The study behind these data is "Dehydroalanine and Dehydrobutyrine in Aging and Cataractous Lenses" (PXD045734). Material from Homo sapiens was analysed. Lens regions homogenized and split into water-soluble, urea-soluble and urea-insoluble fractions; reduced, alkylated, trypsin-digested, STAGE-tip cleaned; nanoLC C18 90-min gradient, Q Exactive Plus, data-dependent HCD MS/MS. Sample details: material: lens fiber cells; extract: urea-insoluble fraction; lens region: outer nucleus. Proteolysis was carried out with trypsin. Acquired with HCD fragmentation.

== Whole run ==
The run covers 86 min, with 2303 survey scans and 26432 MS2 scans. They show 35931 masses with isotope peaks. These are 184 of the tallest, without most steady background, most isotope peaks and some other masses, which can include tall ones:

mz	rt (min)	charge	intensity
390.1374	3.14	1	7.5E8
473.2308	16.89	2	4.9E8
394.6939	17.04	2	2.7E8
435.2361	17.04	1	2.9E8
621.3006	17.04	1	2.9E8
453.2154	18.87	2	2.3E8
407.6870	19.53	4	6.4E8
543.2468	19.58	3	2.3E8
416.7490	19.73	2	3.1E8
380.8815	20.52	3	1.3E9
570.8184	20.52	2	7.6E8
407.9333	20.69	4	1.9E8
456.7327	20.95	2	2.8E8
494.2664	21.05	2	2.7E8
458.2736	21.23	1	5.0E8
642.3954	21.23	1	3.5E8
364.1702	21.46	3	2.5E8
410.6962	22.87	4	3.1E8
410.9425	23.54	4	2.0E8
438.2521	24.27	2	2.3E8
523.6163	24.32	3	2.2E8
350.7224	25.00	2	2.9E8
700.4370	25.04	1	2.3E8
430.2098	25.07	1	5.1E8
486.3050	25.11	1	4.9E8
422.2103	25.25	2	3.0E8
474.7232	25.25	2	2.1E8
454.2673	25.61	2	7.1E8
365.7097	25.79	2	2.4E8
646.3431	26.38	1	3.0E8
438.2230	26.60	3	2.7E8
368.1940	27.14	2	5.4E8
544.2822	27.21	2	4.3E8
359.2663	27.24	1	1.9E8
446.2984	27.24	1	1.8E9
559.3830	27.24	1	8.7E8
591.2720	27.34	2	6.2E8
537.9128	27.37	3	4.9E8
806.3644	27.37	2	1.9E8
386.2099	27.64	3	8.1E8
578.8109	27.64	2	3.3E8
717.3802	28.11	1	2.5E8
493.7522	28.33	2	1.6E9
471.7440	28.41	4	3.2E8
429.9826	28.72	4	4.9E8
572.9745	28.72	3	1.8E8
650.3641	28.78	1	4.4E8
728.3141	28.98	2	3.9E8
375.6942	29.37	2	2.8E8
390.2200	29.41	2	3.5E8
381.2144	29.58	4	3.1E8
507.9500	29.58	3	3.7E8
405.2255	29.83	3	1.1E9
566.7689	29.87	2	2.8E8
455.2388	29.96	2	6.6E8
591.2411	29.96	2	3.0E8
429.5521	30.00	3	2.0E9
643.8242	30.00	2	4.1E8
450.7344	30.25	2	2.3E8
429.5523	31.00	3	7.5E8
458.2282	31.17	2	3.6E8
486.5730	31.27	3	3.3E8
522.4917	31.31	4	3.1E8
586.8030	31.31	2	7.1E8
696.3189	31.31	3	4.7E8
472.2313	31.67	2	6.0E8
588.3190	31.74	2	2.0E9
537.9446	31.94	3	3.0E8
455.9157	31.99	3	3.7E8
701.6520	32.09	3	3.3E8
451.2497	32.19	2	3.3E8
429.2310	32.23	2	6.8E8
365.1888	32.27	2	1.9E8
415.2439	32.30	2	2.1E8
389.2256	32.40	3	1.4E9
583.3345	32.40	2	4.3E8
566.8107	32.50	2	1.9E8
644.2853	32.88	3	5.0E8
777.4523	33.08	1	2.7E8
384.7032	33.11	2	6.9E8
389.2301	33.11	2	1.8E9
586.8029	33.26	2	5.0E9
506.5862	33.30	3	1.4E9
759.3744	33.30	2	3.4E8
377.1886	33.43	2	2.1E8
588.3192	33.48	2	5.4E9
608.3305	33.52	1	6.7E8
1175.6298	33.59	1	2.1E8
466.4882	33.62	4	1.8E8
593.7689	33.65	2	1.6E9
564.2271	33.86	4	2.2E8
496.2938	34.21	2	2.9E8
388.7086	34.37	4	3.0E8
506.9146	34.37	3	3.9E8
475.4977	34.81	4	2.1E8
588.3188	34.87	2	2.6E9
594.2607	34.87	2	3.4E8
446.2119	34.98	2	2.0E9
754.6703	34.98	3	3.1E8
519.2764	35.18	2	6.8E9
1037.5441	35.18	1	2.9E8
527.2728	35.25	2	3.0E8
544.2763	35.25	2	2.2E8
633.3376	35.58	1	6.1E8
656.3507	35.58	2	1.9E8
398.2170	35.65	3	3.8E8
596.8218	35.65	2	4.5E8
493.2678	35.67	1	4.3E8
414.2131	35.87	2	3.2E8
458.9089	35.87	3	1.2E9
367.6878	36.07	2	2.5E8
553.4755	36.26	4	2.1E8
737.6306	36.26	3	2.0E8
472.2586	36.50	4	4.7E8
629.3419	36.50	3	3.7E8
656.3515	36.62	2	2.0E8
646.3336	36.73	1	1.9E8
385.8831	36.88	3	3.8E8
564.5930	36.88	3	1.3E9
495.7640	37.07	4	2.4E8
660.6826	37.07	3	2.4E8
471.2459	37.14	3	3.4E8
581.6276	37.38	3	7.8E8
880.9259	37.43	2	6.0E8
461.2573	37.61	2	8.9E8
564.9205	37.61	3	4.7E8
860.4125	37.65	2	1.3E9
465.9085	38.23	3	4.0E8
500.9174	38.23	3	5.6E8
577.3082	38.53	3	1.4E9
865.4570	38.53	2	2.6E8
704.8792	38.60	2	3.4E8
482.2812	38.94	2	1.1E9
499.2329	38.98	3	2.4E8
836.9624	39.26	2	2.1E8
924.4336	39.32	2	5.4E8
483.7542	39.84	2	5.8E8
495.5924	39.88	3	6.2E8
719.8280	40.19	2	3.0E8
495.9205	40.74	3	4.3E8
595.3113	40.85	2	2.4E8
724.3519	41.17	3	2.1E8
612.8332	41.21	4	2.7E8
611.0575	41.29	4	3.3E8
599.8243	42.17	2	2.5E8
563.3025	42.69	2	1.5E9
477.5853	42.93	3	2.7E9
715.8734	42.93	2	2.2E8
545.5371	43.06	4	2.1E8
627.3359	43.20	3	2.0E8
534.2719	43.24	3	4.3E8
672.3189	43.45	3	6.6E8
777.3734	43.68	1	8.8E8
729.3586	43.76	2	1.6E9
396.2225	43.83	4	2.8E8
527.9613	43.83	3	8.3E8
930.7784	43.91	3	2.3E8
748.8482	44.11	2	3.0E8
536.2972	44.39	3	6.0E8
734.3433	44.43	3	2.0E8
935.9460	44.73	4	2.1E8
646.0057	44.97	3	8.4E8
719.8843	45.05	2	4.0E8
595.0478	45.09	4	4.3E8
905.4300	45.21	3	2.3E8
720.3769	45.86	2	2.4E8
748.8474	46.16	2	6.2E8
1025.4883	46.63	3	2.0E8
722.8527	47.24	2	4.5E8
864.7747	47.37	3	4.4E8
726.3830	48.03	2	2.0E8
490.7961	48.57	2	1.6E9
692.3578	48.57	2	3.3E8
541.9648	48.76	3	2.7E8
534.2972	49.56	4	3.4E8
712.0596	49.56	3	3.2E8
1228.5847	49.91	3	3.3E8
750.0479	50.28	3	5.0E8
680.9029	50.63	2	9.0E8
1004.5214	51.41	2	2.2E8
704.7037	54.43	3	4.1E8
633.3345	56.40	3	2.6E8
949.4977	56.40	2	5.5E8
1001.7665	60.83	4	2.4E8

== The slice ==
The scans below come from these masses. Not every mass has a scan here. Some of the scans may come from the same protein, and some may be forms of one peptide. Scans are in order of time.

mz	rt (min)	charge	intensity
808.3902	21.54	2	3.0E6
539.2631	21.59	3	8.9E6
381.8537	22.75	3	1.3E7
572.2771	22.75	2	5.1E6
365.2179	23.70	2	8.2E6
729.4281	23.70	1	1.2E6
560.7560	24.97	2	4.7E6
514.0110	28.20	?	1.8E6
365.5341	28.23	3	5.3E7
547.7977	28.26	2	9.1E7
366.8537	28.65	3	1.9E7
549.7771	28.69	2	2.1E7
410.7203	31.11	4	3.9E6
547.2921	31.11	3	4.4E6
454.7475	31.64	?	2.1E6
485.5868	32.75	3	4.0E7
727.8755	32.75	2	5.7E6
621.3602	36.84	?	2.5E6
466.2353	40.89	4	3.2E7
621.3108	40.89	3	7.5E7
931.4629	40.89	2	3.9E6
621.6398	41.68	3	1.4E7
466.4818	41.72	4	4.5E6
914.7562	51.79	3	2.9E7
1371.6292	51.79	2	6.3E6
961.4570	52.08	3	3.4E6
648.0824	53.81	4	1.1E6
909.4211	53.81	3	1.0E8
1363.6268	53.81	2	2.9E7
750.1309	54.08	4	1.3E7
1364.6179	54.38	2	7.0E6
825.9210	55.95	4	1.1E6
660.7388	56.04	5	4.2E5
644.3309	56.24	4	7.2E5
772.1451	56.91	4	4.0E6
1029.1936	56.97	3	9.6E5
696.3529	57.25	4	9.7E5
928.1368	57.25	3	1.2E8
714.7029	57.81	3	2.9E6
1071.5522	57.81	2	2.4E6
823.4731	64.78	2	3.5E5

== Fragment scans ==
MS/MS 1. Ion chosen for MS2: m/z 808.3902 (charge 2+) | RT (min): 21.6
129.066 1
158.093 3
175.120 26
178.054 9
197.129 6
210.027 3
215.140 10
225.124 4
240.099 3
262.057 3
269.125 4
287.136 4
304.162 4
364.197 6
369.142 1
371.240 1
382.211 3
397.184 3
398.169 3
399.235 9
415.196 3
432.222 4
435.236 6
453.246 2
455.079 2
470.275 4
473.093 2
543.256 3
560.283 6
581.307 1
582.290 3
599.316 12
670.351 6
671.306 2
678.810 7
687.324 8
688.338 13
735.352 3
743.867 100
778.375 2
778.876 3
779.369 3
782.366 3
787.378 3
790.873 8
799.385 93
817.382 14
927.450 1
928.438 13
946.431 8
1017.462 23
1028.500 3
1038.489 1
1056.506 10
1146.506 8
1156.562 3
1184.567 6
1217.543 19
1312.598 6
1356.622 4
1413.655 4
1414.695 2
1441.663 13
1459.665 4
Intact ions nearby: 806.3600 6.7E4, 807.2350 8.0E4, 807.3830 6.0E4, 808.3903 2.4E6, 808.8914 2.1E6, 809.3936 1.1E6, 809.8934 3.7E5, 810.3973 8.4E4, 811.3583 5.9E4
Assignment: EIRAEAEQ(+0.98)QQQER
Certainty: 0.98
Lower-ranked matches: none
Fragment annotation:
158.09	y1-NH3
175.12	y1
215.14	a2
225.12	b2-H2O
287.14	y2-NH3
304.16	y2
371.24	a3
382.21	b3-NH3
399.24	b3
415.20	y3-NH3
432.22	y3
453.25	b4-NH3
470.28	b4
543.26	y4-NH3
560.28	y4
581.31	b5-H2O
582.29	b5-NH3
599.32	b5
670.35	b6
671.31	y5-NH3
678.81	y11-NH3^2
687.32	y11^2
688.34	y5
735.35	y12-NH3^2
743.87	y12^2
782.37	b7-NH3
817.38	y6
928.44	b8
946.43	y7
1017.46	y8
1028.50	a9
1038.49	b9-H2O
1056.51	b9
1146.51	y9
1156.56	a10
1184.57	b10
1217.54	y10
1356.62	y11-NH3
1441.66	b12

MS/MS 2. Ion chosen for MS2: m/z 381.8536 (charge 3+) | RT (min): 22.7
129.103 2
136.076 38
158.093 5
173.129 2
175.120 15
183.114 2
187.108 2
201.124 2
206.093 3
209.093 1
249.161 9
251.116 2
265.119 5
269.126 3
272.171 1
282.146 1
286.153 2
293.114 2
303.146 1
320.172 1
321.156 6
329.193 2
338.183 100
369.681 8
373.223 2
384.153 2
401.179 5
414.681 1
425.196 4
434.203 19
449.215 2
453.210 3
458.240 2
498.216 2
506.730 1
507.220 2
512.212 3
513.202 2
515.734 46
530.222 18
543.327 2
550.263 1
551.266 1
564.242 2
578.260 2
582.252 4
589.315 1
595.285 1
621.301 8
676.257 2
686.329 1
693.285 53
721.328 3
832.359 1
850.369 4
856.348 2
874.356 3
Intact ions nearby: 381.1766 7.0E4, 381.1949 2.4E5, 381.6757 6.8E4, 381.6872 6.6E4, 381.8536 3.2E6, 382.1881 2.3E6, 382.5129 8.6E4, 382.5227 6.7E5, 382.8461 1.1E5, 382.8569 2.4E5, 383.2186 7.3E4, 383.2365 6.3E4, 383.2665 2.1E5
Assignment: LYEREDYR
Certainty: 0.99
Lower-ranked matches: none
Fragment annotation:
136.08	immonium Y
158.09	y1-NH3
175.12	y1
249.16	a2
265.12	internal-YE-CO
286.15	internal-ER
293.11	internal-YE
320.17	y2-H2O
321.16	y2-NH3
338.18	y2
369.68	y5^2
401.18	internal-RED
425.20	y6-H2O^2
434.20	y6^2
449.22	internal-YER
453.21	y3
506.73	y7-H2O^2
507.22	y7-NH3^2
515.73	y7^2
530.22	internal-ERED
564.24	y4-H2O
578.26	internal-YERE
582.25	y4
721.33	y5-NH3
850.37	y6-NH3

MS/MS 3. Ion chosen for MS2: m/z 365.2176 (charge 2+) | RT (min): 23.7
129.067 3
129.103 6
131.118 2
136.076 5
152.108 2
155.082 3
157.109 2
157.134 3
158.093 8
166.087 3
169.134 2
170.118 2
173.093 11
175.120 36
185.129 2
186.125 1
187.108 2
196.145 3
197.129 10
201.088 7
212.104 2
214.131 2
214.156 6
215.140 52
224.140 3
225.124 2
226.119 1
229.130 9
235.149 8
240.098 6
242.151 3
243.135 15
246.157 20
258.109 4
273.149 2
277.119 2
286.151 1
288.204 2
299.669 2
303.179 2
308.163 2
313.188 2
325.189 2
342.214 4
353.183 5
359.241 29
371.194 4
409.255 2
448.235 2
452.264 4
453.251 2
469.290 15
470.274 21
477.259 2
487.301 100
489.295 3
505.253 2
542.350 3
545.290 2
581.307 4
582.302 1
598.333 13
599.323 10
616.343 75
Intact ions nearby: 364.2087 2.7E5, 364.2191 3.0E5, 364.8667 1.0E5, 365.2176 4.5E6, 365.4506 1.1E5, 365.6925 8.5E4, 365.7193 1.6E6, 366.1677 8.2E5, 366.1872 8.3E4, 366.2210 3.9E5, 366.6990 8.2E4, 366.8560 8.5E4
Assignment: LEAGLAR
Certainty: 0.95
Lower-ranked matches: none
Fragment annotation:
129.07	internal-AG
157.11	y1-H2O
157.13	internal-LA-CO
158.09	y1-NH3
173.09	internal-EA-CO
175.12	y1
185.13	internal-LA
201.09	internal-EA
215.14	a2
225.12	b2-H2O
229.13	y2-NH3
240.10	internal-EAG-H2O
242.15	internal-AGL
243.14	b2
246.16	y2
258.11	internal-EAG
299.67	y6-H2O^2
313.19	internal-AGLA
342.21	y3-NH3
353.18	b4-H2O
359.24	y3
371.19	b4
470.27	y5-NH3
487.30	y5
598.33	y6-H2O
599.32	y6-NH3
616.34	y6

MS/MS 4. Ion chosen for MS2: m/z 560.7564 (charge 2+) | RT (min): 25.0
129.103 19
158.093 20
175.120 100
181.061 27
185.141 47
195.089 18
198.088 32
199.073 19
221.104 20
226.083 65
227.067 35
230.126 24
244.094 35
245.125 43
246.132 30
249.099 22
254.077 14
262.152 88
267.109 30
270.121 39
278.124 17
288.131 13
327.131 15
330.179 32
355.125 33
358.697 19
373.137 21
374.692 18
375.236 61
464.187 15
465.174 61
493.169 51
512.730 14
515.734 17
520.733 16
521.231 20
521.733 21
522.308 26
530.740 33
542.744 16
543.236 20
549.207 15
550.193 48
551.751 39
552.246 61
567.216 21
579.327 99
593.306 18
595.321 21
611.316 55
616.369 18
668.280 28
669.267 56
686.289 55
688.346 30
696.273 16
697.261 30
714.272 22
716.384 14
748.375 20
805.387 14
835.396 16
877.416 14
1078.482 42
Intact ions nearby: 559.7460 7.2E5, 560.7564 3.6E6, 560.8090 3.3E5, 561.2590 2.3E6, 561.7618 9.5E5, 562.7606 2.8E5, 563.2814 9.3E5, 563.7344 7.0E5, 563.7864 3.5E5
Assignment: unassigned

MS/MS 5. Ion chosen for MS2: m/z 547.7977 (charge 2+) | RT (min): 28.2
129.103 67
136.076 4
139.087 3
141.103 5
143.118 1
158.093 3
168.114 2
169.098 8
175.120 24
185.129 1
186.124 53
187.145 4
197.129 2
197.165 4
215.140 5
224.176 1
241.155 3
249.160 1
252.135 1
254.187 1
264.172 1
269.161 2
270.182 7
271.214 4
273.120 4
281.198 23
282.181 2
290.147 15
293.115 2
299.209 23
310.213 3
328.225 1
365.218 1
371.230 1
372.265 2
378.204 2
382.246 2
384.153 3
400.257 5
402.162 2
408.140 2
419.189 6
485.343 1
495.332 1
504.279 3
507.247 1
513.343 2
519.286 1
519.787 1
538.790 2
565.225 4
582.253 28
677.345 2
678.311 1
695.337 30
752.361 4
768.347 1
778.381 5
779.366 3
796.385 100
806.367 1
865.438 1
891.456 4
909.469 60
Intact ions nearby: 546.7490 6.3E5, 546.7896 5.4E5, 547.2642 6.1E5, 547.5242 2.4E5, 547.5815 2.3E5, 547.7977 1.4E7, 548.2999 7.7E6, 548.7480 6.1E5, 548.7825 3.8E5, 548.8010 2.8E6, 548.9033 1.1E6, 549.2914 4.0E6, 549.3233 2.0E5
Assignment: GKITLYEDR
Certainty: 0.99
Lower-ranked matches: none
Fragment annotation:
136.08	immonium Y
158.09	y1-NH3
168.11	b2-H2O
169.10	b2-NH3
175.12	y1
186.12	b2
187.15	internal-IT-CO
197.13	internal-IT-H2O
215.14	internal-IT
271.21	a3
273.12	y2-NH3
281.20	b3-H2O
282.18	b3-NH3
290.15	y2
293.12	internal-YE
299.21	b3
310.21	internal-ITL-H2O
328.23	internal-ITL
378.20	internal-TLY
382.25	b4-H2O
400.26	b4
402.16	y3-NH3
408.14	internal-YED
419.19	y3
485.34	a5
495.33	b5-H2O
507.25	internal-TLYE
513.34	b5
519.29	y8^2
519.79	y8^2 iso1
538.79	precursor-H2O^2
565.23	y4-NH3
582.25	y4
678.31	y5-NH3
695.34	y5
778.38	y6-H2O
779.37	y6-NH3
796.39	y6
891.46	y7-H2O
909.47	y7

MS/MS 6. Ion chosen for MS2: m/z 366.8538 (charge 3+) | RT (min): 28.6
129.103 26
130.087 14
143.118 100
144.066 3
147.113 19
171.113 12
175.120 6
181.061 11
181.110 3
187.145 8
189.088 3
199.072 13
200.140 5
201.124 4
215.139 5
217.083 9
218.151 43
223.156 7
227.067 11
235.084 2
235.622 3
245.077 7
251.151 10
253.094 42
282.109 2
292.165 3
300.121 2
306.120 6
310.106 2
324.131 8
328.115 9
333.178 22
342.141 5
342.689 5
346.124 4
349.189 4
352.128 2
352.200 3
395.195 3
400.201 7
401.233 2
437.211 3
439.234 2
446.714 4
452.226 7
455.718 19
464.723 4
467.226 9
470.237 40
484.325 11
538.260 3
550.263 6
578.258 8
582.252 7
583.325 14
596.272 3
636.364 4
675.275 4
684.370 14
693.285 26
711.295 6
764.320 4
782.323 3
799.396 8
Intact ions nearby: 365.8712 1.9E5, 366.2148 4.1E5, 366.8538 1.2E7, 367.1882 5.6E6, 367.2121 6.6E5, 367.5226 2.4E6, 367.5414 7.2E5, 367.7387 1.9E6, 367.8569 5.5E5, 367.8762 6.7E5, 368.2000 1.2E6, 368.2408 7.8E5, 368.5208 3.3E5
Assignment: GLEN(+0.98)TLHDAK
Certainty: 0.99
Lower-ranked matches: none
Fragment annotation:
129.10	y1-H2O
130.09	y1-NH3
143.12	a2
147.11	y1
171.11	b2
187.15	internal-TL-CO
189.09	internal-N(+0.98)T-CO
199.07	internal-N(+0.98)T-H2O
200.14	y2-H2O
201.12	y2-NH3
215.14	internal-TL
217.08	internal-N(+0.98)T
218.15	y2
223.16	internal-LH-CO
227.07	internal-EN(+0.98)-H2O
235.62	y4^2
245.08	internal-EN(+0.98)
251.15	internal-LH
253.09	internal-HD
292.17	y5^2
324.13	internal-HDA
328.12	internal-EN(+0.98)T-H2O
333.18	y3
342.69	y6^2
346.12	internal-EN(+0.98)T
352.20	internal-TLH
400.20	y7^2
452.23	y4-H2O
455.72	y8-H2O^2
464.72	y8^2
467.23	internal-N(+0.98)TLH
470.24	y4
583.33	y5
684.37	y6
799.40	y7

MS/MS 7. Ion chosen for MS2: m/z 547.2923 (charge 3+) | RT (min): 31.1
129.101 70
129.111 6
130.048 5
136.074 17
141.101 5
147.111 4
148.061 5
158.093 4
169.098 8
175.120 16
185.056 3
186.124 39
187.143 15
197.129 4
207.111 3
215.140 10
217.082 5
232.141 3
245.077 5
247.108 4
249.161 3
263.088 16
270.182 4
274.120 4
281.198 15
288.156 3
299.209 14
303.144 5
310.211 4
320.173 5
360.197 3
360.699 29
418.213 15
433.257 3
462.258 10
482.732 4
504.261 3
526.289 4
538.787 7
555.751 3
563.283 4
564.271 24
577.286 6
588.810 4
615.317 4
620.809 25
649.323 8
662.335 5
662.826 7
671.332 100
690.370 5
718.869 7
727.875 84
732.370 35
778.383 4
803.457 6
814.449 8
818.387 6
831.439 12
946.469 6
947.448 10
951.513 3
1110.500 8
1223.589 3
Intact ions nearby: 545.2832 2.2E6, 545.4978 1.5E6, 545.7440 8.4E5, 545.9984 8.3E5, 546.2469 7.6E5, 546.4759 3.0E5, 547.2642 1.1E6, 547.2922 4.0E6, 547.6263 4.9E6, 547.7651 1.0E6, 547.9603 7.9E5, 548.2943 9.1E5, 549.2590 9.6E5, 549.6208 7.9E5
Relative to scan 5, this peptide measures about 545.27 Da heavier. Recurring here: scan 5's b2, b3 and y1.
Assignment: GKITLYEDRGFQGR
Certainty: 0.99
Lower-ranked matches: none
Fragment annotation:
136.07	immonium Y
141.10	b3-H2O^2
158.09	y1-NH3
169.10	b2-NH3
175.12	y1
186.12	b2
187.14	internal-IT-CO
197.13	internal-IT-H2O
215.14	internal-IT
217.08	internal-ED-CO
232.14	y2
245.08	internal-ED
281.20	b3-H2O
299.21	b3
360.20	y3
360.70	y6^2
418.21	y7^2
482.73	y8^2
538.79	b9^2
555.75	y9-NH3^2
564.27	y9^2
620.81	y10^2
662.83	y11-NH3^2
671.33	y11^2
718.87	y12-H2O^2
727.88	y12^2
818.39	y7-NH3
1110.50	y9-NH3
1223.59	y10-NH3

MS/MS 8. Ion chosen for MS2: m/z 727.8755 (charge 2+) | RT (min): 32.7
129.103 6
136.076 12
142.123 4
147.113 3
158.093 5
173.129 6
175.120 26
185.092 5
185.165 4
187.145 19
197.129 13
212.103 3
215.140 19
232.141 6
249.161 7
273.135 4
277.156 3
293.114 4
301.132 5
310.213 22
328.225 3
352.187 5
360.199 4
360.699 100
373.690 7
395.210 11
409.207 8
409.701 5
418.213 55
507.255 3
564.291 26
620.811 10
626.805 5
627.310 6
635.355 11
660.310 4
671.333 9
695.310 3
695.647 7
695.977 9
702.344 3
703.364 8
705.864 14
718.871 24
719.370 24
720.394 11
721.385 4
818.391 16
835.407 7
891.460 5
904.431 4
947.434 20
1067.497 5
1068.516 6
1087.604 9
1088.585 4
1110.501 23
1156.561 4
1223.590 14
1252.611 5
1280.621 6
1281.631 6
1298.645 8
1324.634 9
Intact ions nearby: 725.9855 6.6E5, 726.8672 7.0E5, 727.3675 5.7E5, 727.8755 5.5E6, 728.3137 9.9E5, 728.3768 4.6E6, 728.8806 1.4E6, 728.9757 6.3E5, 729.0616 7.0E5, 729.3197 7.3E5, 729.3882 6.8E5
Relative to scan 7, this peptide measures about 185.12 Da lighter. The peaks in common include that scan's y1, y2, y3, y6^2, y7^2, y10^2 and y11^2.
Assignment: ITLYEDRGFQGR
Certainty: 0.99
Lower-ranked matches: none
Fragment annotation:
136.08	immonium Y
158.09	y1-NH3
175.12	y1
187.15	a2
197.13	b2-H2O
215.14	b2
232.14	y2
249.16	internal-LY-CO
277.16	internal-LY
293.11	internal-YE
310.21	b3-H2O
328.23	b3
352.19	y6-NH3^2
360.20	y3
360.70	y6^2
409.21	y7-H2O^2
409.70	y7-NH3^2
418.21	y7^2
564.29	y5
620.81	y10^2
671.33	y11^2
703.36	y6-NH3
718.87	precursor-H2O^2
719.37	precursor-H2O^2 iso1
720.39	y6
818.39	y7-NH3
891.46	b7
947.43	y8-NH3
1110.50	y9-NH3
1280.62	b11
1281.63	b11 iso1
1324.63	y11-NH3

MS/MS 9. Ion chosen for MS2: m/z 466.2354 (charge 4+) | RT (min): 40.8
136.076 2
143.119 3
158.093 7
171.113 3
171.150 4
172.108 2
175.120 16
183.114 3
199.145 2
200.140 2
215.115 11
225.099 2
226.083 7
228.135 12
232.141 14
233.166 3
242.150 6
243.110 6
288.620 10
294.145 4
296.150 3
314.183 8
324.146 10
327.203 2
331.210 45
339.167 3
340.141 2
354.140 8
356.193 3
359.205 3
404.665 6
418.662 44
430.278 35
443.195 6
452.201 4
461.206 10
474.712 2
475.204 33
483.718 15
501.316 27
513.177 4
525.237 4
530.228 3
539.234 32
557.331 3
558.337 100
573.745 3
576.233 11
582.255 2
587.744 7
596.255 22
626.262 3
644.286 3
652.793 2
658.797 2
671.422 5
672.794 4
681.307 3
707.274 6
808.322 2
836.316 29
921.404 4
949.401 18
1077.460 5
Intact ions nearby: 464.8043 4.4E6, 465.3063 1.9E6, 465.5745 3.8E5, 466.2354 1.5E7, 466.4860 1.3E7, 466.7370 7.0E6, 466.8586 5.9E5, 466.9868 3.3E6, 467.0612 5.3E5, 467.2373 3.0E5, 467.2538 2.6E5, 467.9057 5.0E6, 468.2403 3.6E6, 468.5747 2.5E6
Assignment: HWHDMELQNLGAVVGR
Certainty: 0.99
Lower-ranked matches: none
Fragment annotation:
143.12	internal-LG-CO
158.09	y1-NH3
171.11	internal-LG
171.15	internal-VV-CO
175.12	y1
199.15	internal-VV
200.14	internal-NL-CO
215.12	y2-NH3
228.14	internal-NL
232.14	y2
242.15	internal-LQ
243.11	internal-QN
288.62	b4^2
296.15	a2
314.18	y3-NH3
324.15	b2
327.20	internal-GAVV
331.21	y3
354.14	b5^2
356.19	internal-LQN
418.66	b6^2
430.28	y4
443.20	b3-H2O
461.21	b3
475.20	b7^2
501.32	y5
513.18	internal-HDME
530.23	b8-H2O^2
539.23	b8^2
558.34	y6
576.23	b4
587.74	b9-NH3^2
596.26	b9^2
644.29	b10-NH3^2
652.79	b10^2
671.42	y7
672.79	b11-NH3^2
681.31	b11^2
707.27	b5
808.32	a6
836.32	b6
921.40	a7
949.40	b7
1077.46	b8

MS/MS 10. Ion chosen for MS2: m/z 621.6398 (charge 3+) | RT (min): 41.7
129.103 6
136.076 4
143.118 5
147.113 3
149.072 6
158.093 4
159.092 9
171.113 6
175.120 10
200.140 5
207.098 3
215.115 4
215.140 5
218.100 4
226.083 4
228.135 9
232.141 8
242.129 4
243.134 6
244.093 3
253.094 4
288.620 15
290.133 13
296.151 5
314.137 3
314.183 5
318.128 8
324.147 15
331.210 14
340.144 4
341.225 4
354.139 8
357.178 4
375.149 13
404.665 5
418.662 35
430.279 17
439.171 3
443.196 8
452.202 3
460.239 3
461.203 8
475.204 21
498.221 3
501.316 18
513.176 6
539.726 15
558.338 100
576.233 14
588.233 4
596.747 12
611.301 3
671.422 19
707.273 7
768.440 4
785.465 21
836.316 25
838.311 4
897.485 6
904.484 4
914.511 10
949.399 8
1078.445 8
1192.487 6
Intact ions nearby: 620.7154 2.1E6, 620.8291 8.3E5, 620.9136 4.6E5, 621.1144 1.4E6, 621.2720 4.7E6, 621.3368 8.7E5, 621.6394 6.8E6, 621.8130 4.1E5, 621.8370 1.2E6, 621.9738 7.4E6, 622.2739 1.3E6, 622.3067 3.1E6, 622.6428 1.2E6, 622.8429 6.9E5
Compared with scan 9, this peptide measures about 0.99 Da heavier. Recurring here: that scan's b7^2, y1, y2, y3, y4, y5, y6 and y7. Moved by the same mass, divided by the ion's charge: scan 9's b8 to 1078.45, b8^2 to 539.73, b9^2 to 596.75.
Assignment: HWHDMELQ(+0.98)NLGAVVGR
Certainty: 0.99
Lower-ranked matches: none
Fragment annotation:
143.12	internal-LG-CO
158.09	y1-NH3
159.09	immonium W
171.11	internal-LG
175.12	y1
200.14	internal-NL-CO
215.12	y2-NH3
215.14	internal-EL-CO
228.14	internal-NL
232.14	y2
243.13	internal-EL
244.09	internal-Q(+0.98)N
253.09	internal-HD
288.62	b4^2
296.15	a2
314.18	y3-NH3
324.15	b2
331.21	y3
354.14	b5^2
357.18	internal-LQ(+0.98)N
418.66	b6^2
430.28	y4
439.17	internal-WHD
443.20	b3-H2O
461.20	b3
475.20	b7^2
501.32	y5
513.18	internal-HDME
539.73	b8^2
558.34	y6
576.23	b4
588.23	b9-NH3^2
596.75	b9^2
671.42	y7
707.27	b5
768.44	y8-NH3
785.47	y8
836.32	b6
897.49	y9-NH3
914.51	y9
949.40	b7
1078.45	b8
1192.49	b9

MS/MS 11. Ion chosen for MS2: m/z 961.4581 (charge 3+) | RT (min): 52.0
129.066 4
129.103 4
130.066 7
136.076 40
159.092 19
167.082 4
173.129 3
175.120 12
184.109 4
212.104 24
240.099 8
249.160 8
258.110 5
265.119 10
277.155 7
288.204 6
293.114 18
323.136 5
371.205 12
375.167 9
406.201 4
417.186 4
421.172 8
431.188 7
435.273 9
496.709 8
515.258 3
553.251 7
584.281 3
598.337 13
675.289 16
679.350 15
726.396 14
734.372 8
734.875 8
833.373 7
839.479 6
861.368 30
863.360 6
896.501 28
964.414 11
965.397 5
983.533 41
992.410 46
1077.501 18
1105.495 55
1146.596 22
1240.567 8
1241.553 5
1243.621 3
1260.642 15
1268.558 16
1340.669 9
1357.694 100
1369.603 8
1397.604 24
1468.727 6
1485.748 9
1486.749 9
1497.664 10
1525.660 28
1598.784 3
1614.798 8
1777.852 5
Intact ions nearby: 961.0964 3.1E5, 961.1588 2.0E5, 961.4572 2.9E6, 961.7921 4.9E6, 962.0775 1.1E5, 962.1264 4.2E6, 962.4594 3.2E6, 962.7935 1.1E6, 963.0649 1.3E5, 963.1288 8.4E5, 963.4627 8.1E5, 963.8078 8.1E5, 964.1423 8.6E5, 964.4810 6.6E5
Assignment: RVDSGC(+57.02)WMLYEQPNYSGLQYFLR
Certainty: 0.99
Lower-ranked matches: none
Fragment annotation:
136.08	immonium Y
159.09	immonium W
175.12	y1
184.11	internal-PN-CO
212.10	internal-PN
240.10	internal-EQ-H2O
249.16	internal-LY-CO
258.11	internal-EQ
265.12	internal-YE-CO
277.16	internal-LY
288.20	y2
293.11	internal-YE
371.21	b3
375.17	internal-PNY
406.20	internal-LYE
421.17	internal-YEQ
431.19	b7^2
435.27	y3
496.71	b8^2
515.26	b5
553.25	b9^2
598.34	y4
675.29	b6
679.35	y11^2
726.40	y5
734.37	y12-H2O^2
734.88	y12-H2O^2 iso1
833.37	a7
839.48	y6
861.37	b7
896.50	y7
964.41	a8
983.53	y8
992.41	b8
1077.50	a9
1105.50	b9
1146.60	y9
1240.57	a10
1243.62	y10-NH3
1260.64	y10
1268.56	b10
1340.67	y11-NH3
1357.69	y11
1369.60	a11
1397.60	b11
1468.73	y12-NH3
1485.75	y12
1486.75	y12 iso1
1497.66	a12
1525.66	b12
1614.80	y13
1777.85	y14

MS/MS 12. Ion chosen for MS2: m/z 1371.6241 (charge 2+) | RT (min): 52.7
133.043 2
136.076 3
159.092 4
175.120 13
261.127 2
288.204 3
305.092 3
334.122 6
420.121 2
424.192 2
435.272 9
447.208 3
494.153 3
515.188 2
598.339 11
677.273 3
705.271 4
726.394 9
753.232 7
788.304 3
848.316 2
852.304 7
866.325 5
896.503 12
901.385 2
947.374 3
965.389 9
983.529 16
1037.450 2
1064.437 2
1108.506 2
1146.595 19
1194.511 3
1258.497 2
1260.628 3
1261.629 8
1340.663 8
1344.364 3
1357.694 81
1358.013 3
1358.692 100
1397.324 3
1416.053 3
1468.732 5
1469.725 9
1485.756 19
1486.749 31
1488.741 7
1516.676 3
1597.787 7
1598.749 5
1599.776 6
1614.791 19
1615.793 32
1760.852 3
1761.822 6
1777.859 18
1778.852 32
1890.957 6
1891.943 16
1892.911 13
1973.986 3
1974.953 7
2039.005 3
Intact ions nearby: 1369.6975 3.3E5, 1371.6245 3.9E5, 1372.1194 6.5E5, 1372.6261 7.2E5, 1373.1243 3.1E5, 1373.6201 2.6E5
Compared with scan 11, the neutral mass is about 140.12 Da lighter. Shared peaks include that scan's y7, y8, y9, y10, y11, y12, y13 and y14. Moved by the same mass: scan 11's b8 to 852.30 (b7 here), b9 to 965.39 (b8 here).
Assignment: VDSGC(+57.02)WM(+15.99)LYEQPNYSGLQYFLR
Certainty: 0.99
Lower-ranked matches: none
Fragment annotation:
133.04	immonium C(cam)
136.08	immonium Y
159.09	immonium W
175.12	y1
261.13	internal-M(+15.99)L
288.20	y2
305.09	internal-SGC(+57.02)
334.12	internal-WM(+15.99)
420.12	internal-DSGC(+57.02)
424.19	internal-M(+15.99)LY
435.27	y3
447.21	internal-WM(+15.99)L
494.15	internal-C(+57.02)WM(+15.99)
598.34	y4
677.27	a6
705.27	b6
726.39	y5
788.30	b7-CH4SO
852.30	b7
896.50	y7
901.39	b8-CH4SO
947.37	b8-H2O
965.39	b8
983.53	y8
1146.60	y9
1260.63	y10
1340.66	y11-NH3
1357.69	y11
1358.69	y11 iso1
1468.73	y12-NH3
1469.73	y12-NH3 iso1
1485.76	y12
1486.75	y12 iso1
1597.79	y13-NH3
1614.79	y13
1615.79	y13 iso1
1760.85	y14-NH3
1777.86	y14
1778.85	y14 iso1
1890.96	y15
1973.99	y16-CH4SO

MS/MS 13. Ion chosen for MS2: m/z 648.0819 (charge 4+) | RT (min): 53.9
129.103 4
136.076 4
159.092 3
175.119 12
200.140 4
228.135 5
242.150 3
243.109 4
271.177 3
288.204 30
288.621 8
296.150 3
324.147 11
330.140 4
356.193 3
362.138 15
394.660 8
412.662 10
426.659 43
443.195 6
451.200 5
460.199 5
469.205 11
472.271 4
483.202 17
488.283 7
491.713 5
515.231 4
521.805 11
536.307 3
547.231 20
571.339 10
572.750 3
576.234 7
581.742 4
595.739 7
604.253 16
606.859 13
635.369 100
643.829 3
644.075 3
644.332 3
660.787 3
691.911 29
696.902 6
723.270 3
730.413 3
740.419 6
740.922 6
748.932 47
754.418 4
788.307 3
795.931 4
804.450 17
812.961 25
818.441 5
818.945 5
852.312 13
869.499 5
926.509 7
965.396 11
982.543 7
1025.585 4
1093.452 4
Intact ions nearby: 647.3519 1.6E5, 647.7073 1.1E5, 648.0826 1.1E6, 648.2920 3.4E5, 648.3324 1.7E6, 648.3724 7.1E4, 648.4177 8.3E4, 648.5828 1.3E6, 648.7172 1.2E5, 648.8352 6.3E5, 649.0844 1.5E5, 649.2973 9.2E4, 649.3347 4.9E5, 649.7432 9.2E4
Compared with scan 9, the neutral mass is about 727.39 Da heavier. Shared peaks include that scan's b2, b4, b4^2 and y1.
Assignment: HWHDM(+15.99)ELQNLGAVVGRLEAELR
Certainty: 0.99
Lower-ranked matches: none
Fragment annotation:
159.09	immonium W
175.12	y1
200.14	internal-NL-CO
228.14	internal-NL
242.15	internal-LQ
243.11	internal-QN
271.18	y2-NH3
288.20	y2
288.62	b4^2
296.15	a2
324.15	b2
356.19	internal-LQN
362.14	b5^2
426.66	b6^2
443.20	b3-H2O
472.27	y8^2
483.20	b7^2
488.28	y4
521.81	y9^2
547.23	b8^2
571.34	y10^2
576.23	b4
595.74	b9-NH3^2
604.25	b9^2
606.86	y11^2
635.37	y12^2
643.83	precursor-NH3^4
644.08	precursor-NH3^4 iso1
691.91	y13^2
723.27	b5
730.41	y6
740.42	y14-NH3^2
740.92	y14-NH3^2 iso1
748.93	y14^2
804.45	y15-NH3^2
812.96	y15^2
852.31	b6
869.50	y16^2
926.51	y8-NH3
965.40	b7
1025.59	y9-NH3
1093.45	b8

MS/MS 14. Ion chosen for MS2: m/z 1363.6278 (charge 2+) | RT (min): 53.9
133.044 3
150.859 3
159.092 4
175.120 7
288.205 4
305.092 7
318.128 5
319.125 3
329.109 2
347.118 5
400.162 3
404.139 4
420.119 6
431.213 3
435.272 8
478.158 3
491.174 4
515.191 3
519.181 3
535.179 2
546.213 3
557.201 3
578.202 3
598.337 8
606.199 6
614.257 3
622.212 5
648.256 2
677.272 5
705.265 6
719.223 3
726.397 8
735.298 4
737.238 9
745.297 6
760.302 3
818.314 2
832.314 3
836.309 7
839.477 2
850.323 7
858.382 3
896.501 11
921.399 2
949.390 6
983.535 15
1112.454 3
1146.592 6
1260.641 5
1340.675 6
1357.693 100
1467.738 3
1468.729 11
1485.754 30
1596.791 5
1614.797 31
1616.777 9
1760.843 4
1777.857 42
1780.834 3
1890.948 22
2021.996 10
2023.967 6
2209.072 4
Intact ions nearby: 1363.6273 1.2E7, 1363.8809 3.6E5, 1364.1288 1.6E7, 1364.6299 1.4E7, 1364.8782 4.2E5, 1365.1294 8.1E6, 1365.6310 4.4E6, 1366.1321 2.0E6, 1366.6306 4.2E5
Relative to scan 12, the neutral mass is about 15.99 Da lighter. Shared peaks include that scan's y8, y9, y10, y11, y12, y13, y14 and y15. Shifted by that mass: that scan's b7 to 836.31, b8 to 949.39.
Assignment: VDSGC(+57.02)WMLYEQPNYSGLQYFLR
Certainty: 0.99
Lower-ranked matches: none
Fragment annotation:
133.04	immonium C(cam)
159.09	immonium W
175.12	y1
288.21	y2
305.09	internal-SGC(+57.02)
318.13	internal-WM
319.13	internal-C(+57.02)W-CO
347.12	internal-C(+57.02)W
404.14	internal-GC(+57.02)W
420.12	internal-DSGC(+57.02)
431.21	internal-WML
435.27	y3
478.16	internal-C(+57.02)WM
491.17	internal-SGC(+57.02)W
519.18	b5
535.18	internal-GC(+57.02)WM
598.34	y4
677.27	a6
705.27	b6
726.40	y5
836.31	b7
839.48	y6
896.50	y7
921.40	a8
949.39	b8
983.54	y8
1112.45	b9
1146.59	y9
1260.64	y10
1340.68	y11-NH3
1357.69	y11
1467.74	y12-H2O
1468.73	y12-NH3
1485.75	y12
1596.79	y13-H2O
1614.80	y13
1760.84	y14-NH3
1777.86	y14
1890.95	y15
2022.00	y16

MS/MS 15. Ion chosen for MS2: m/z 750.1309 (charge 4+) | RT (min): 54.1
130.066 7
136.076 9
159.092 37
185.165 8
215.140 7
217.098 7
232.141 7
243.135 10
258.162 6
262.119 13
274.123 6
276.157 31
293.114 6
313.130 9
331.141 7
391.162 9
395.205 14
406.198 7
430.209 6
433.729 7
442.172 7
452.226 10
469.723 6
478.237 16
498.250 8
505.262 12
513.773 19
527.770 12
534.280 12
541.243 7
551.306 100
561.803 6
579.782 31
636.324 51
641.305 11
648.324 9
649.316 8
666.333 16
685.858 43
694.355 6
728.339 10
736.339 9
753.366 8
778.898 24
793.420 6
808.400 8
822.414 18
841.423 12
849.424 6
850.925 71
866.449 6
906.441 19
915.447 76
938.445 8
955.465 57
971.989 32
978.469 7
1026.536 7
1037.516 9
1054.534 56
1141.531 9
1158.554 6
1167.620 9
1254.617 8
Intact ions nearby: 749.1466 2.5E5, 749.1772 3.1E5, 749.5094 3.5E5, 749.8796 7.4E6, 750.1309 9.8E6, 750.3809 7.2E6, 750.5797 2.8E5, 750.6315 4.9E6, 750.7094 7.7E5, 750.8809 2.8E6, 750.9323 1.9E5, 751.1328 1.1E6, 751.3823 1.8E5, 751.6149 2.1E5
Assignment: FNEIHSLNVLEGSWVLYELSN(+0.98)YRGR as its M+1 isotope
Certainty: 0.90
Lower-ranked matches: none
Fragment annotation:
136.08	immonium Y
159.09	immonium W
215.14	internal-EI-CO
232.14	y2
243.14	internal-EI
262.12	b2
276.16	y4^2
293.11	internal-YE
313.13	internal-GSW-H2O
331.14	internal-GSW
391.16	b3
406.20	internal-LYE
430.21	internal-GSWV
433.73	y7^2
452.23	internal-HSLN
469.72	b8-NH3^2
478.24	b8^2
498.25	y8^2
527.77	b9^2
534.28	y4-NH3
551.31	y4
579.78	y9^2
636.32	y10^2
641.31	b5
648.32	y16^3
666.33	y5
685.86	y11^2
728.34	b6
736.34	y6-NH3
753.37	y6
778.90	y12^2
822.41	y13^2
841.42	b7
849.42	y7-NH3
850.93	y14^2
866.45	y7
906.44	y15-H2O^2
915.45	y15^2
938.45	b8-NH3
955.47	b8
971.99	y16^2
978.47	y8-NH3
1026.54	a9
1037.52	b9-NH3
1054.53	b9
1141.53	y9-NH3
1158.55	y9
1167.62	b10
1254.62	y10-NH3

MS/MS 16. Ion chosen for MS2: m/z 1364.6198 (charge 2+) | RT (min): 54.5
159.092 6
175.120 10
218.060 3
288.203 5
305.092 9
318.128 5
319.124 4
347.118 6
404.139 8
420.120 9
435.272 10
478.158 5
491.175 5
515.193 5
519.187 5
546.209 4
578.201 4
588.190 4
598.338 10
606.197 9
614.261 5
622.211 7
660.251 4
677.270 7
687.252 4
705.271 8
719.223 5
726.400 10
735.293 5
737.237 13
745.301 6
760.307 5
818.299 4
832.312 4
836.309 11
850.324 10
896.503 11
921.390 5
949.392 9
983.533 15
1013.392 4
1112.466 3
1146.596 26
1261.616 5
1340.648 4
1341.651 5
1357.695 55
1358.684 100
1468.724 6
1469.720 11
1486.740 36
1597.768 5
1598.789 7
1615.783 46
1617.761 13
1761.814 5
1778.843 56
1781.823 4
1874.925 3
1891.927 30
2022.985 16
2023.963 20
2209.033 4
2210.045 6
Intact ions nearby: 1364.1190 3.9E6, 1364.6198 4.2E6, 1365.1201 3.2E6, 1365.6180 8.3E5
Assignment: VDSGC(+57.02)WMLYEQPN(+0.98)YSGLQYFLR as its M+1 isotope
Certainty: 0.90
Lower-ranked matches: none
Fragment annotation:
159.09	immonium W
175.12	y1
218.06	internal-GC(+57.02)
288.20	y2
305.09	internal-SGC(+57.02)
318.13	internal-WM
319.12	internal-C(+57.02)W-CO
347.12	internal-C(+57.02)W
404.14	internal-GC(+57.02)W
420.12	internal-DSGC(+57.02)
435.27	y3
478.16	internal-C(+57.02)WM
491.18	internal-SGC(+57.02)W
519.19	b5
598.34	y4
677.27	a6
687.25	b6-H2O
705.27	b6
726.40	y5
818.30	b7-H2O
836.31	b7
896.50	y7
949.39	b8
983.53	y8
1112.47	b9
1146.60	y9
1261.62	y10
1341.65	y11-NH3
1358.68	y11
1468.72	y12-H2O
1469.72	y12-NH3
1486.74	y12
1597.77	y13-H2O
1615.78	y13
1761.81	y14-NH3
1778.84	y14
1891.93	y15
2022.99	y16
2209.03	y17
2210.05	y17 iso1

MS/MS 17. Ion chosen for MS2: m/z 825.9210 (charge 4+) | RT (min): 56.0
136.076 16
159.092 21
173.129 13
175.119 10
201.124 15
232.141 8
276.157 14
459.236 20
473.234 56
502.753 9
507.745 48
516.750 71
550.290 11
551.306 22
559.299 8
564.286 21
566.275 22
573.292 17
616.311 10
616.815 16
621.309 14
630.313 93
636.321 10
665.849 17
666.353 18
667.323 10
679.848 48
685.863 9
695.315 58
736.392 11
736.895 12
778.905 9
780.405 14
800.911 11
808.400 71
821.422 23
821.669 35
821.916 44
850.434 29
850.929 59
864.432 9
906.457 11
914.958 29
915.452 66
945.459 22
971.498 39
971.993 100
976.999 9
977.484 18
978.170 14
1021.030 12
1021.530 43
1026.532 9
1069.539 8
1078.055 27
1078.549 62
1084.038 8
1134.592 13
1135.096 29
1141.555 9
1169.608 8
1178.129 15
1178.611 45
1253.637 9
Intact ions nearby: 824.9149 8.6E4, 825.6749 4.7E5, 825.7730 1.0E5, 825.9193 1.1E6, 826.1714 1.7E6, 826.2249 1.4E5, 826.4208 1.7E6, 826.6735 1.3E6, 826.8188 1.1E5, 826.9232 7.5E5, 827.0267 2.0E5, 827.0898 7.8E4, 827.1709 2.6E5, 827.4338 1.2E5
Assignment: FRFN(+0.98)EIHSLNVLEGSWVLYELSN(+0.98)YRGR
Certainty: 0.95
Lower-ranked matches: none
Fragment annotation:
136.08	immonium Y
159.09	immonium W
173.13	internal-SL-CO
175.12	y1
201.12	internal-SL
232.14	y2
276.16	y4^2
473.23	b7^2
507.75	b8-H2O^2
516.75	b8^2
551.31	y4
564.29	b9-H2O^2
566.28	b4
573.29	b9^2
621.31	b10-H2O^2
630.31	b10^2
636.32	y10^2
667.32	a5
679.85	b11^2
685.86	y11^2
695.32	b5
736.39	b12^2
736.90	b12^2 iso1
778.91	y12^2
780.41	a6
800.91	b13^2
808.40	b6
821.42	precursor-H2O^4
821.67	precursor-NH3^4
821.92	precursor-NH3^4 iso1
850.93	y14^2
864.43	b15-NH3^2
915.45	y15^2
945.46	b7
971.99	y16^2
977.48	y8-H2O
1021.53	y17^2
1069.54	y18-H2O^2
1078.55	y18^2
1135.10	y19^2
1169.61	y20-H2O^2
1178.61	y20^2
1253.64	y10-H2O

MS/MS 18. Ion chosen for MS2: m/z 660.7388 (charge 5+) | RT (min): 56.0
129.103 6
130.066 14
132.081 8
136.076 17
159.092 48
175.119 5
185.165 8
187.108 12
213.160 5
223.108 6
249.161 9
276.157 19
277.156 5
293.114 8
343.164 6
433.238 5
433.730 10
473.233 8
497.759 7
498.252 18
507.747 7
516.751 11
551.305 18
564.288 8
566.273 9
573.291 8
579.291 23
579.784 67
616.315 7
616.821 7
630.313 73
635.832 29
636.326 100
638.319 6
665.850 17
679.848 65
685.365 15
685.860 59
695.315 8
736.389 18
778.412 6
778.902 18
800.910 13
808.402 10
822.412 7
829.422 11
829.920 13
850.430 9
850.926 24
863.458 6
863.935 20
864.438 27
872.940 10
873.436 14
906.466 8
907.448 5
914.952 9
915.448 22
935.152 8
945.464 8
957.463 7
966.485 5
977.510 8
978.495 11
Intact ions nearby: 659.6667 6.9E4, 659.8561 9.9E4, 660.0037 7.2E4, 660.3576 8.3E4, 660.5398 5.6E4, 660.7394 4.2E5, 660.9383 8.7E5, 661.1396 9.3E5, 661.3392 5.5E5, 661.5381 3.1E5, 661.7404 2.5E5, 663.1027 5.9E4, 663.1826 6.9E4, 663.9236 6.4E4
Against scan 17, this peptide measures about 1.00 Da lighter. Recurring here: that scan's b9^2, b10^2, b11^2, b12^2, b13^2, y1, y4 and y4^2. Shifted by that mass, divided by the ion's charge: that scan's y10^2 to 635.83, y11^2 to 685.37, y12^2 to 778.41, y14^2 to 850.43, y15^2 to 914.95.
Assignment: FRFN(+0.98)EIHSLNVLEGSWVLYELSNYRGR
Certainty: 0.95
Lower-ranked matches: none
Fragment annotation:
136.08	immonium Y
159.09	immonium W
175.12	y1
185.17	internal-VL-CO
213.16	internal-VL
249.16	internal-LY-CO
276.16	y4^2
277.16	internal-LY
293.11	internal-YE
433.24	y7^2
473.23	b7^2
497.76	y8^2
507.75	b8-H2O^2
516.75	b8^2
551.31	y4
564.29	b9-H2O^2
566.27	b4
573.29	b9^2
579.29	y9^2
630.31	b10^2
635.83	y10^2
679.85	b11^2
685.37	y11^2
695.32	b5
736.39	b12^2
778.41	y12^2
800.91	b13^2
808.40	b6
829.42	b14^2
829.92	b14^2 iso1
850.43	y14^2
863.94	b15-H2O^2
864.44	b15-H2O^2 iso1
872.94	b15^2
873.44	b15^2 iso1
914.95	y15^2
945.46	b7
957.46	b16-NH3^2

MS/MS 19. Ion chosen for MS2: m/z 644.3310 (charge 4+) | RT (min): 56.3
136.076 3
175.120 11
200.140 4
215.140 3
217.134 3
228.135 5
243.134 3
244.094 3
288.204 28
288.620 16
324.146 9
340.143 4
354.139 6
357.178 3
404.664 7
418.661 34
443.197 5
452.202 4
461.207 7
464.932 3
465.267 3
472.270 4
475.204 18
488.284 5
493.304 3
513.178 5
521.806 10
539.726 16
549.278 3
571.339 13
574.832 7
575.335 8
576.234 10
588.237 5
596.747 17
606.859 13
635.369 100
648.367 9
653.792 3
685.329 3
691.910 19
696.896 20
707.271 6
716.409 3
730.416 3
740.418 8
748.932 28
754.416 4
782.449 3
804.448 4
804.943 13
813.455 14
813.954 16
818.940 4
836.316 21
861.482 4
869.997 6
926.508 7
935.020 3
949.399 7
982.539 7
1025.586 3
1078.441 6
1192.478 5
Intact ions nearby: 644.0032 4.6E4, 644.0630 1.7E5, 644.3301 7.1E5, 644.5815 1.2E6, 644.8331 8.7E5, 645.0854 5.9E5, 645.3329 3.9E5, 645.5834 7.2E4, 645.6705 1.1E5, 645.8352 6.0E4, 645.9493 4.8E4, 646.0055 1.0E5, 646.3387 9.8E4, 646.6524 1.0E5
Compared with scan 10, this peptide measures about 711.40 Da heavier. Recurring here: that scan's b6^2, b7, b7^2, b8, b8^2, b9, b9^2 and y1.
Assignment: HWHDMELQ(+0.98)NLGAVVGRLEAELR
Certainty: 0.99
Lower-ranked matches: none
Fragment annotation:
175.12	y1
200.14	internal-NL-CO
215.14	internal-EL-CO
228.14	internal-NL
243.13	internal-EL
244.09	internal-Q(+0.98)N
288.20	y2
288.62	b4^2
324.15	b2
354.14	b5^2
357.18	internal-LQ(+0.98)N
418.66	b6^2
443.20	b3-H2O
461.21	b3
472.27	y8^2
475.20	b7^2
488.28	y4
513.18	internal-HDME
521.81	y9^2
539.73	b8^2
571.34	y10^2
576.23	b4
588.24	b9-NH3^2
596.75	b9^2
606.86	y11^2
635.37	y12^2
691.91	y13^2
707.27	b5
730.42	y6
740.42	y14-NH3^2
748.93	y14^2
804.45	y15-H2O^2
804.94	y15-NH3^2
813.46	y15^2
813.95	y15^2 iso1
836.32	b6
861.48	y16-NH3^2
870.00	y16^2
926.51	y8-NH3
949.40	b7
1025.59	y9-NH3
1078.44	b8
1192.48	b9

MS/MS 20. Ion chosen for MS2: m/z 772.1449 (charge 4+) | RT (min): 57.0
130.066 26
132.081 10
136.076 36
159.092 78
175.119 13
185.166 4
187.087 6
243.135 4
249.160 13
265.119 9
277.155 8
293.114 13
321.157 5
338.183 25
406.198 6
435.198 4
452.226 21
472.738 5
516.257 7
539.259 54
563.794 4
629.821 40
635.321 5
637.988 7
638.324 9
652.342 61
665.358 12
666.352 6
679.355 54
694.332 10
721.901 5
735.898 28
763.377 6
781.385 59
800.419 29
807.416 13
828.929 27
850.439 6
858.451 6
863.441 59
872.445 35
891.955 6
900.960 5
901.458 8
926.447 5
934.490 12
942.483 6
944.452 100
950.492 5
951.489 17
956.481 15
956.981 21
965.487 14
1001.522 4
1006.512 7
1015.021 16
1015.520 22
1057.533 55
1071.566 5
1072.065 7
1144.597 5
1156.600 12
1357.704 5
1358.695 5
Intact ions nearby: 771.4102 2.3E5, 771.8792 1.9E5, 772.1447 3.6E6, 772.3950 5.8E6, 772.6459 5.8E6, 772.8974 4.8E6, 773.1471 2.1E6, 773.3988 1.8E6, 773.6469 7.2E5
Assignment: FRFNEIHSLNVLEGSWVLYELSNYR
Certainty: 0.99
Lower-ranked matches: none
Fragment annotation:
136.08	immonium Y
159.09	immonium W
175.12	y1
243.14	internal-EI
249.16	internal-LY-CO
265.12	internal-YE-CO
277.16	internal-LY
293.11	internal-YE
321.16	y2-NH3
338.18	y2
406.20	internal-LYE
435.20	y3-NH3
452.23	y3
472.74	b7^2
516.26	b8^2
539.26	y4
563.79	b9-H2O^2
629.82	b10^2
635.32	y5-NH3
652.34	y5
679.36	b11^2
694.33	b5
735.90	b12^2
763.38	y6-H2O
781.39	y6
800.42	b13^2
807.42	b6
828.93	b14^2
863.44	b15-H2O^2
872.45	b15^2
944.45	y7
956.48	b16-H2O^2
956.98	b16-NH3^2
965.49	b16^2
1006.51	b17-NH3^2
1015.02	b17^2
1015.52	b17^2 iso1
1057.53	y8
1071.57	b18^2
1072.07	b18^2 iso1
1144.60	b9
1156.60	y9
1357.70	b11

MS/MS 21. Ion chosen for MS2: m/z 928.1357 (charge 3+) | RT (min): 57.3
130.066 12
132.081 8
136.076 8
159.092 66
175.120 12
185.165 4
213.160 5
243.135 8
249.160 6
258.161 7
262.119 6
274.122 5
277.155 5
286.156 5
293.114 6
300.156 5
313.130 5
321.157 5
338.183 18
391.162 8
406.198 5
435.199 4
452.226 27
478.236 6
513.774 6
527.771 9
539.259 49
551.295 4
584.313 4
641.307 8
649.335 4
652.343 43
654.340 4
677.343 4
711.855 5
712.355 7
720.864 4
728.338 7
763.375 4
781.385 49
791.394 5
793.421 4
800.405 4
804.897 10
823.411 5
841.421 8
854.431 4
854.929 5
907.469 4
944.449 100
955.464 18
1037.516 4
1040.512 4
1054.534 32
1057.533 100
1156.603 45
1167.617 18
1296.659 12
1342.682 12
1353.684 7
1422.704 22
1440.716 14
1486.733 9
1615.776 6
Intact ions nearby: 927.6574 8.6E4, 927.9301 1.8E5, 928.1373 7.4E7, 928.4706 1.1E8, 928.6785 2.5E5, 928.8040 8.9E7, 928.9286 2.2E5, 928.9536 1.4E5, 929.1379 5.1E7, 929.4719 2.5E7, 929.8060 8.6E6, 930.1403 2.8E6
Compared with scan 20, the neutral mass is about 303.17 Da lighter. The peaks in common include scan 20's y2, y3, y4, y5, y6, y7, y8 and y9. Moved by the same mass, divided by the ion's charge: scan 20's b5 to 391.16 (b3 here), b7^2 to 321.16 (b5^2 here), b9 to 841.42 (b7 here), b10^2 to 478.24 (b8^2 here), b11 to 1054.53 (b9 here).
Assignment: FNEIHSLNVLEGSWVLYELSNYR
Certainty: 0.99
Lower-ranked matches: none
Fragment annotation:
136.08	immonium Y
159.09	immonium W
175.12	y1
185.17	internal-VL-CO
213.16	internal-VL
243.14	internal-EI
249.16	internal-LY-CO
258.16	internal-WV-CO
262.12	b2
277.16	internal-LY
286.16	internal-WV
293.11	internal-YE
300.16	internal-LEG
321.16	b5^2
338.18	y2
391.16	b3
406.20	internal-LYE
435.20	y3-NH3
452.23	y3
478.24	b8^2
527.77	b9^2
539.26	y4
584.31	b10^2
641.31	b5
652.34	y5
677.34	b12^2
711.86	b13-H2O^2
712.36	b13-H2O^2 iso1
720.86	b13^2
728.34	b6
763.38	y6-H2O
781.39	y6
804.90	b14-H2O^2
823.41	b7-H2O
841.42	b7
854.43	b15-H2O^2
854.93	b15-NH3^2
944.45	y7
955.46	b8
1037.52	b9-NH3
1040.51	y8-NH3
1054.53	b9
1057.53	y8
1156.60	y9
1167.62	b10
1296.66	b11
1342.68	y10
1353.68	b12
1422.70	b13-H2O
1440.72	b13
1486.73	y12
1615.78	y13

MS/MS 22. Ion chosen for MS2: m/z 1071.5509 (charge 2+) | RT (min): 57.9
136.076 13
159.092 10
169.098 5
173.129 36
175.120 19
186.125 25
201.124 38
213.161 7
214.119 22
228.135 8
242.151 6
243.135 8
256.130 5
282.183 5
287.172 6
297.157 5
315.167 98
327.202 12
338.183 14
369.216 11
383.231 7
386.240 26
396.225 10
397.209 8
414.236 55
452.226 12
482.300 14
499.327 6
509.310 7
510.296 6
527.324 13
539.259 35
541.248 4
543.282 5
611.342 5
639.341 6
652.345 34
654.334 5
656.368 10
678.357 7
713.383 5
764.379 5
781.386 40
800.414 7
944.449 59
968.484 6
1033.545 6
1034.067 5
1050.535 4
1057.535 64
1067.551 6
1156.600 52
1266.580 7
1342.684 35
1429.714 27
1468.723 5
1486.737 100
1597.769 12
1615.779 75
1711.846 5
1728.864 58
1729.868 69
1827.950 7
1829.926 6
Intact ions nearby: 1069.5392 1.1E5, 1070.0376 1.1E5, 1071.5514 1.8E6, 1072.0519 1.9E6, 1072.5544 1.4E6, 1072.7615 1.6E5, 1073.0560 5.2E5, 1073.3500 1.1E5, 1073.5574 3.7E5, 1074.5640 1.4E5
Against scan 21, the neutral mass is about 640.30 Da lighter. Recurring here: scan 21's y5, y6, y7, y8, y9, y10, y12 and y13. Moved by the same mass: scan 21's b7 to 201.12 (b2 here), b8 to 315.17 (b3 here), b9 to 414.24 (b4 here), b10 to 527.32 (b5 here), b11 to 656.37 (b6 here).
Assignment: SLNVLEGSWVLYELSNYR
Certainty: 0.99
Lower-ranked matches: none
Fragment annotation:
136.08	immonium Y
159.09	immonium W
173.13	a2
175.12	y1
186.13	internal-NV-CO
201.12	b2
213.16	internal-VL
214.12	internal-NV
228.14	internal-LN
243.14	internal-LE
287.17	a3
297.16	b3-H2O
315.17	b3
327.20	internal-LNV
338.18	y2
386.24	a4
396.23	b4-H2O
397.21	b4-NH3
414.24	b4
452.23	y3
499.33	a5
509.31	b5-H2O
510.30	b5-NH3
527.32	b5
539.26	y4
639.34	b6-NH3
652.35	y5
656.37	b6
713.38	b7
781.39	y6
800.41	b8
944.45	y7
968.48	b9-H2O
1057.54	y8
1067.55	b10-H2O
1156.60	y9
1342.68	y10
1429.71	y11
1468.72	y12-H2O
1486.74	y12
1597.77	y13-H2O
1615.78	y13
1711.85	y14-NH3
1728.86	y14
1729.87	y14 iso1

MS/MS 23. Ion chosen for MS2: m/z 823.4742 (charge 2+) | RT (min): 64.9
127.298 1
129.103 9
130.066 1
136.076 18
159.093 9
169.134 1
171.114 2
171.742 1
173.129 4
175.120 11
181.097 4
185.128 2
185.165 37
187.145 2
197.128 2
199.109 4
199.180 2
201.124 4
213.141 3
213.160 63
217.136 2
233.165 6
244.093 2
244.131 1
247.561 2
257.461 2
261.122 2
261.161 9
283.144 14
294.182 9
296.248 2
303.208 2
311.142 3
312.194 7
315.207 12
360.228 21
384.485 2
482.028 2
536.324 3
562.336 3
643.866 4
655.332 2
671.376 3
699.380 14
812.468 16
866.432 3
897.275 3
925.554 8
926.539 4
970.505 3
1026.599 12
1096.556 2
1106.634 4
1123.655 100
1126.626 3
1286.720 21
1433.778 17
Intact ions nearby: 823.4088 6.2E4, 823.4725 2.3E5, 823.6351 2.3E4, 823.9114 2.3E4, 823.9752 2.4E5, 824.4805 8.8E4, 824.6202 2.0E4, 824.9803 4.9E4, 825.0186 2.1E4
Assignment: VLFYPTLLYTLFR
Certainty: 0.99
Lower-ranked matches: none
Fragment annotation:
136.08	immonium Y
171.11	internal-PT-CO
175.12	y1
181.10	internal-PT-H2O
185.17	a2
199.11	internal-PT
213.16	b2
233.17	internal-LF-CO
261.16	internal-LF
283.14	internal-FY-CO
294.18	internal-PTL-H2O
311.14	internal-FY
312.19	internal-PTL
360.23	b3
536.32	y4
562.34	y9^2
643.87	y10^2
699.38	y5
812.47	y6
925.55	y7
1026.60	y8
1106.63	y9-NH3
1123.66	y9
1286.72	y10
1433.78	y11

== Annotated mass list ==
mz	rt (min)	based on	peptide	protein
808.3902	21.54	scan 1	EIRAEAEQ(+0.98)QQQER	BFSP2
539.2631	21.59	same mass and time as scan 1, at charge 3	EIRAEAEQ(+0.98)QQQER	BFSP2
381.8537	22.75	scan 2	LYEREDYR	CRYGD
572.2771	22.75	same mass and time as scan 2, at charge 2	LYEREDYR	CRYGD
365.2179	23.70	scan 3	LEAGLAR	PTPMT1
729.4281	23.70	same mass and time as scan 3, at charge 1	LEAGLAR	PTPMT1
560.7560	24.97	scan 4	no label	-
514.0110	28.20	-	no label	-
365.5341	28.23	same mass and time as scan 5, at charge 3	GKITLYEDR	CRYGD
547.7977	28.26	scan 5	GKITLYEDR	CRYGD
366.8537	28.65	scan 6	GLEN(+0.98)TLHDAK	BFSP2
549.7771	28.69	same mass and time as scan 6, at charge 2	GLEN(+0.98)TLHDAK	BFSP2
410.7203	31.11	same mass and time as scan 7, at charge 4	GKITLYEDRGFQGR	CRYGD
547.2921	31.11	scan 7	GKITLYEDRGFQGR	CRYGD
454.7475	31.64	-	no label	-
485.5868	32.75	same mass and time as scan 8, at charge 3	ITLYEDRGFQGR	CRYGD
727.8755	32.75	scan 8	ITLYEDRGFQGR	CRYGD
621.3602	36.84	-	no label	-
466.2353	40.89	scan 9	HWHDMELQNLGAVVGR	BFSP2
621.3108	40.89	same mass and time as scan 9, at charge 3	HWHDMELQNLGAVVGR	BFSP2
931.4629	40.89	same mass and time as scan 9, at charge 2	HWHDMELQNLGAVVGR	BFSP2
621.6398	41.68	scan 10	HWHDMELQ(+0.98)NLGAVVGR	BFSP2
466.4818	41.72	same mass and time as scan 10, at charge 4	HWHDMELQ(+0.98)NLGAVVGR	BFSP2
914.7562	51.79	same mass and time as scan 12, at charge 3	VDSGC(+57.02)WM(+15.99)LYEQPNYSGLQYFLR	CRYGD
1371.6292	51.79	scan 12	VDSGC(+57.02)WM(+15.99)LYEQPNYSGLQYFLR	CRYGD
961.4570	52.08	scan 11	RVDSGC(+57.02)WMLYEQPNYSGLQYFLR	CRYGD
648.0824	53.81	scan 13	HWHDM(+15.99)ELQNLGAVVGRLEAELR	BFSP2
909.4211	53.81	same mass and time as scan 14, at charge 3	VDSGC(+57.02)WMLYEQPNYSGLQYFLR	CRYGD
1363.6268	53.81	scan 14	VDSGC(+57.02)WMLYEQPNYSGLQYFLR	CRYGD
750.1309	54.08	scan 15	FNEIHSLNVLEGSWVLYELSN(+0.98)YRGR as its M+1 isotope	CRYGD
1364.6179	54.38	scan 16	VDSGC(+57.02)WMLYEQPN(+0.98)YSGLQYFLR as its M+1 isotope	CRYGD
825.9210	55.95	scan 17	FRFN(+0.98)EIHSLNVLEGSWVLYELSN(+0.98)YRGR	CRYGD
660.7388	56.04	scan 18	FRFN(+0.98)EIHSLNVLEGSWVLYELSNYRGR	CRYGD
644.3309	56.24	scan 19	HWHDMELQ(+0.98)NLGAVVGRLEAELR	BFSP2
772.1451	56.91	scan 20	FRFNEIHSLNVLEGSWVLYELSNYR	CRYGD
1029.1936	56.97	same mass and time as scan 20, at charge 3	FRFNEIHSLNVLEGSWVLYELSNYR	CRYGD
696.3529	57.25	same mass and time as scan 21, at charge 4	FNEIHSLNVLEGSWVLYELSNYR	CRYGD
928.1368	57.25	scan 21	FNEIHSLNVLEGSWVLYELSNYR	CRYGD
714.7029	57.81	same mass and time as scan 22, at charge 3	SLNVLEGSWVLYELSNYR	CRYGD
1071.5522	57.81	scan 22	SLNVLEGSWVLYELSNYR	CRYGD
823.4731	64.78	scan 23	VLFYPTLLYTLFR	PTPMT1

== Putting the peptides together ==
- Scans 1, 6, 9, 10, 13 and 19: 4 peptides of Phakinin (BFSP2, Q13515). These scans cover residues 344-388 of its 415 residues.
- Scans 2, 5, 7, 8, 11, 12, 14, 15, 16, 17, 18, 20, 21 and 22: 11 peptides of Gamma-crystallin D (CRYGD, P07320). These scans cover residues 2-15, 37-59, 92-99 and 116-142 of its 174 residues.
- Scans 3 and 23: 2 peptides of Phosphatidylglycerophosphatase and protein-tyrosine phosphatase 1 (PTPMT1, Q8WUK0). These scans cover residues 7-26 of its 201 residues.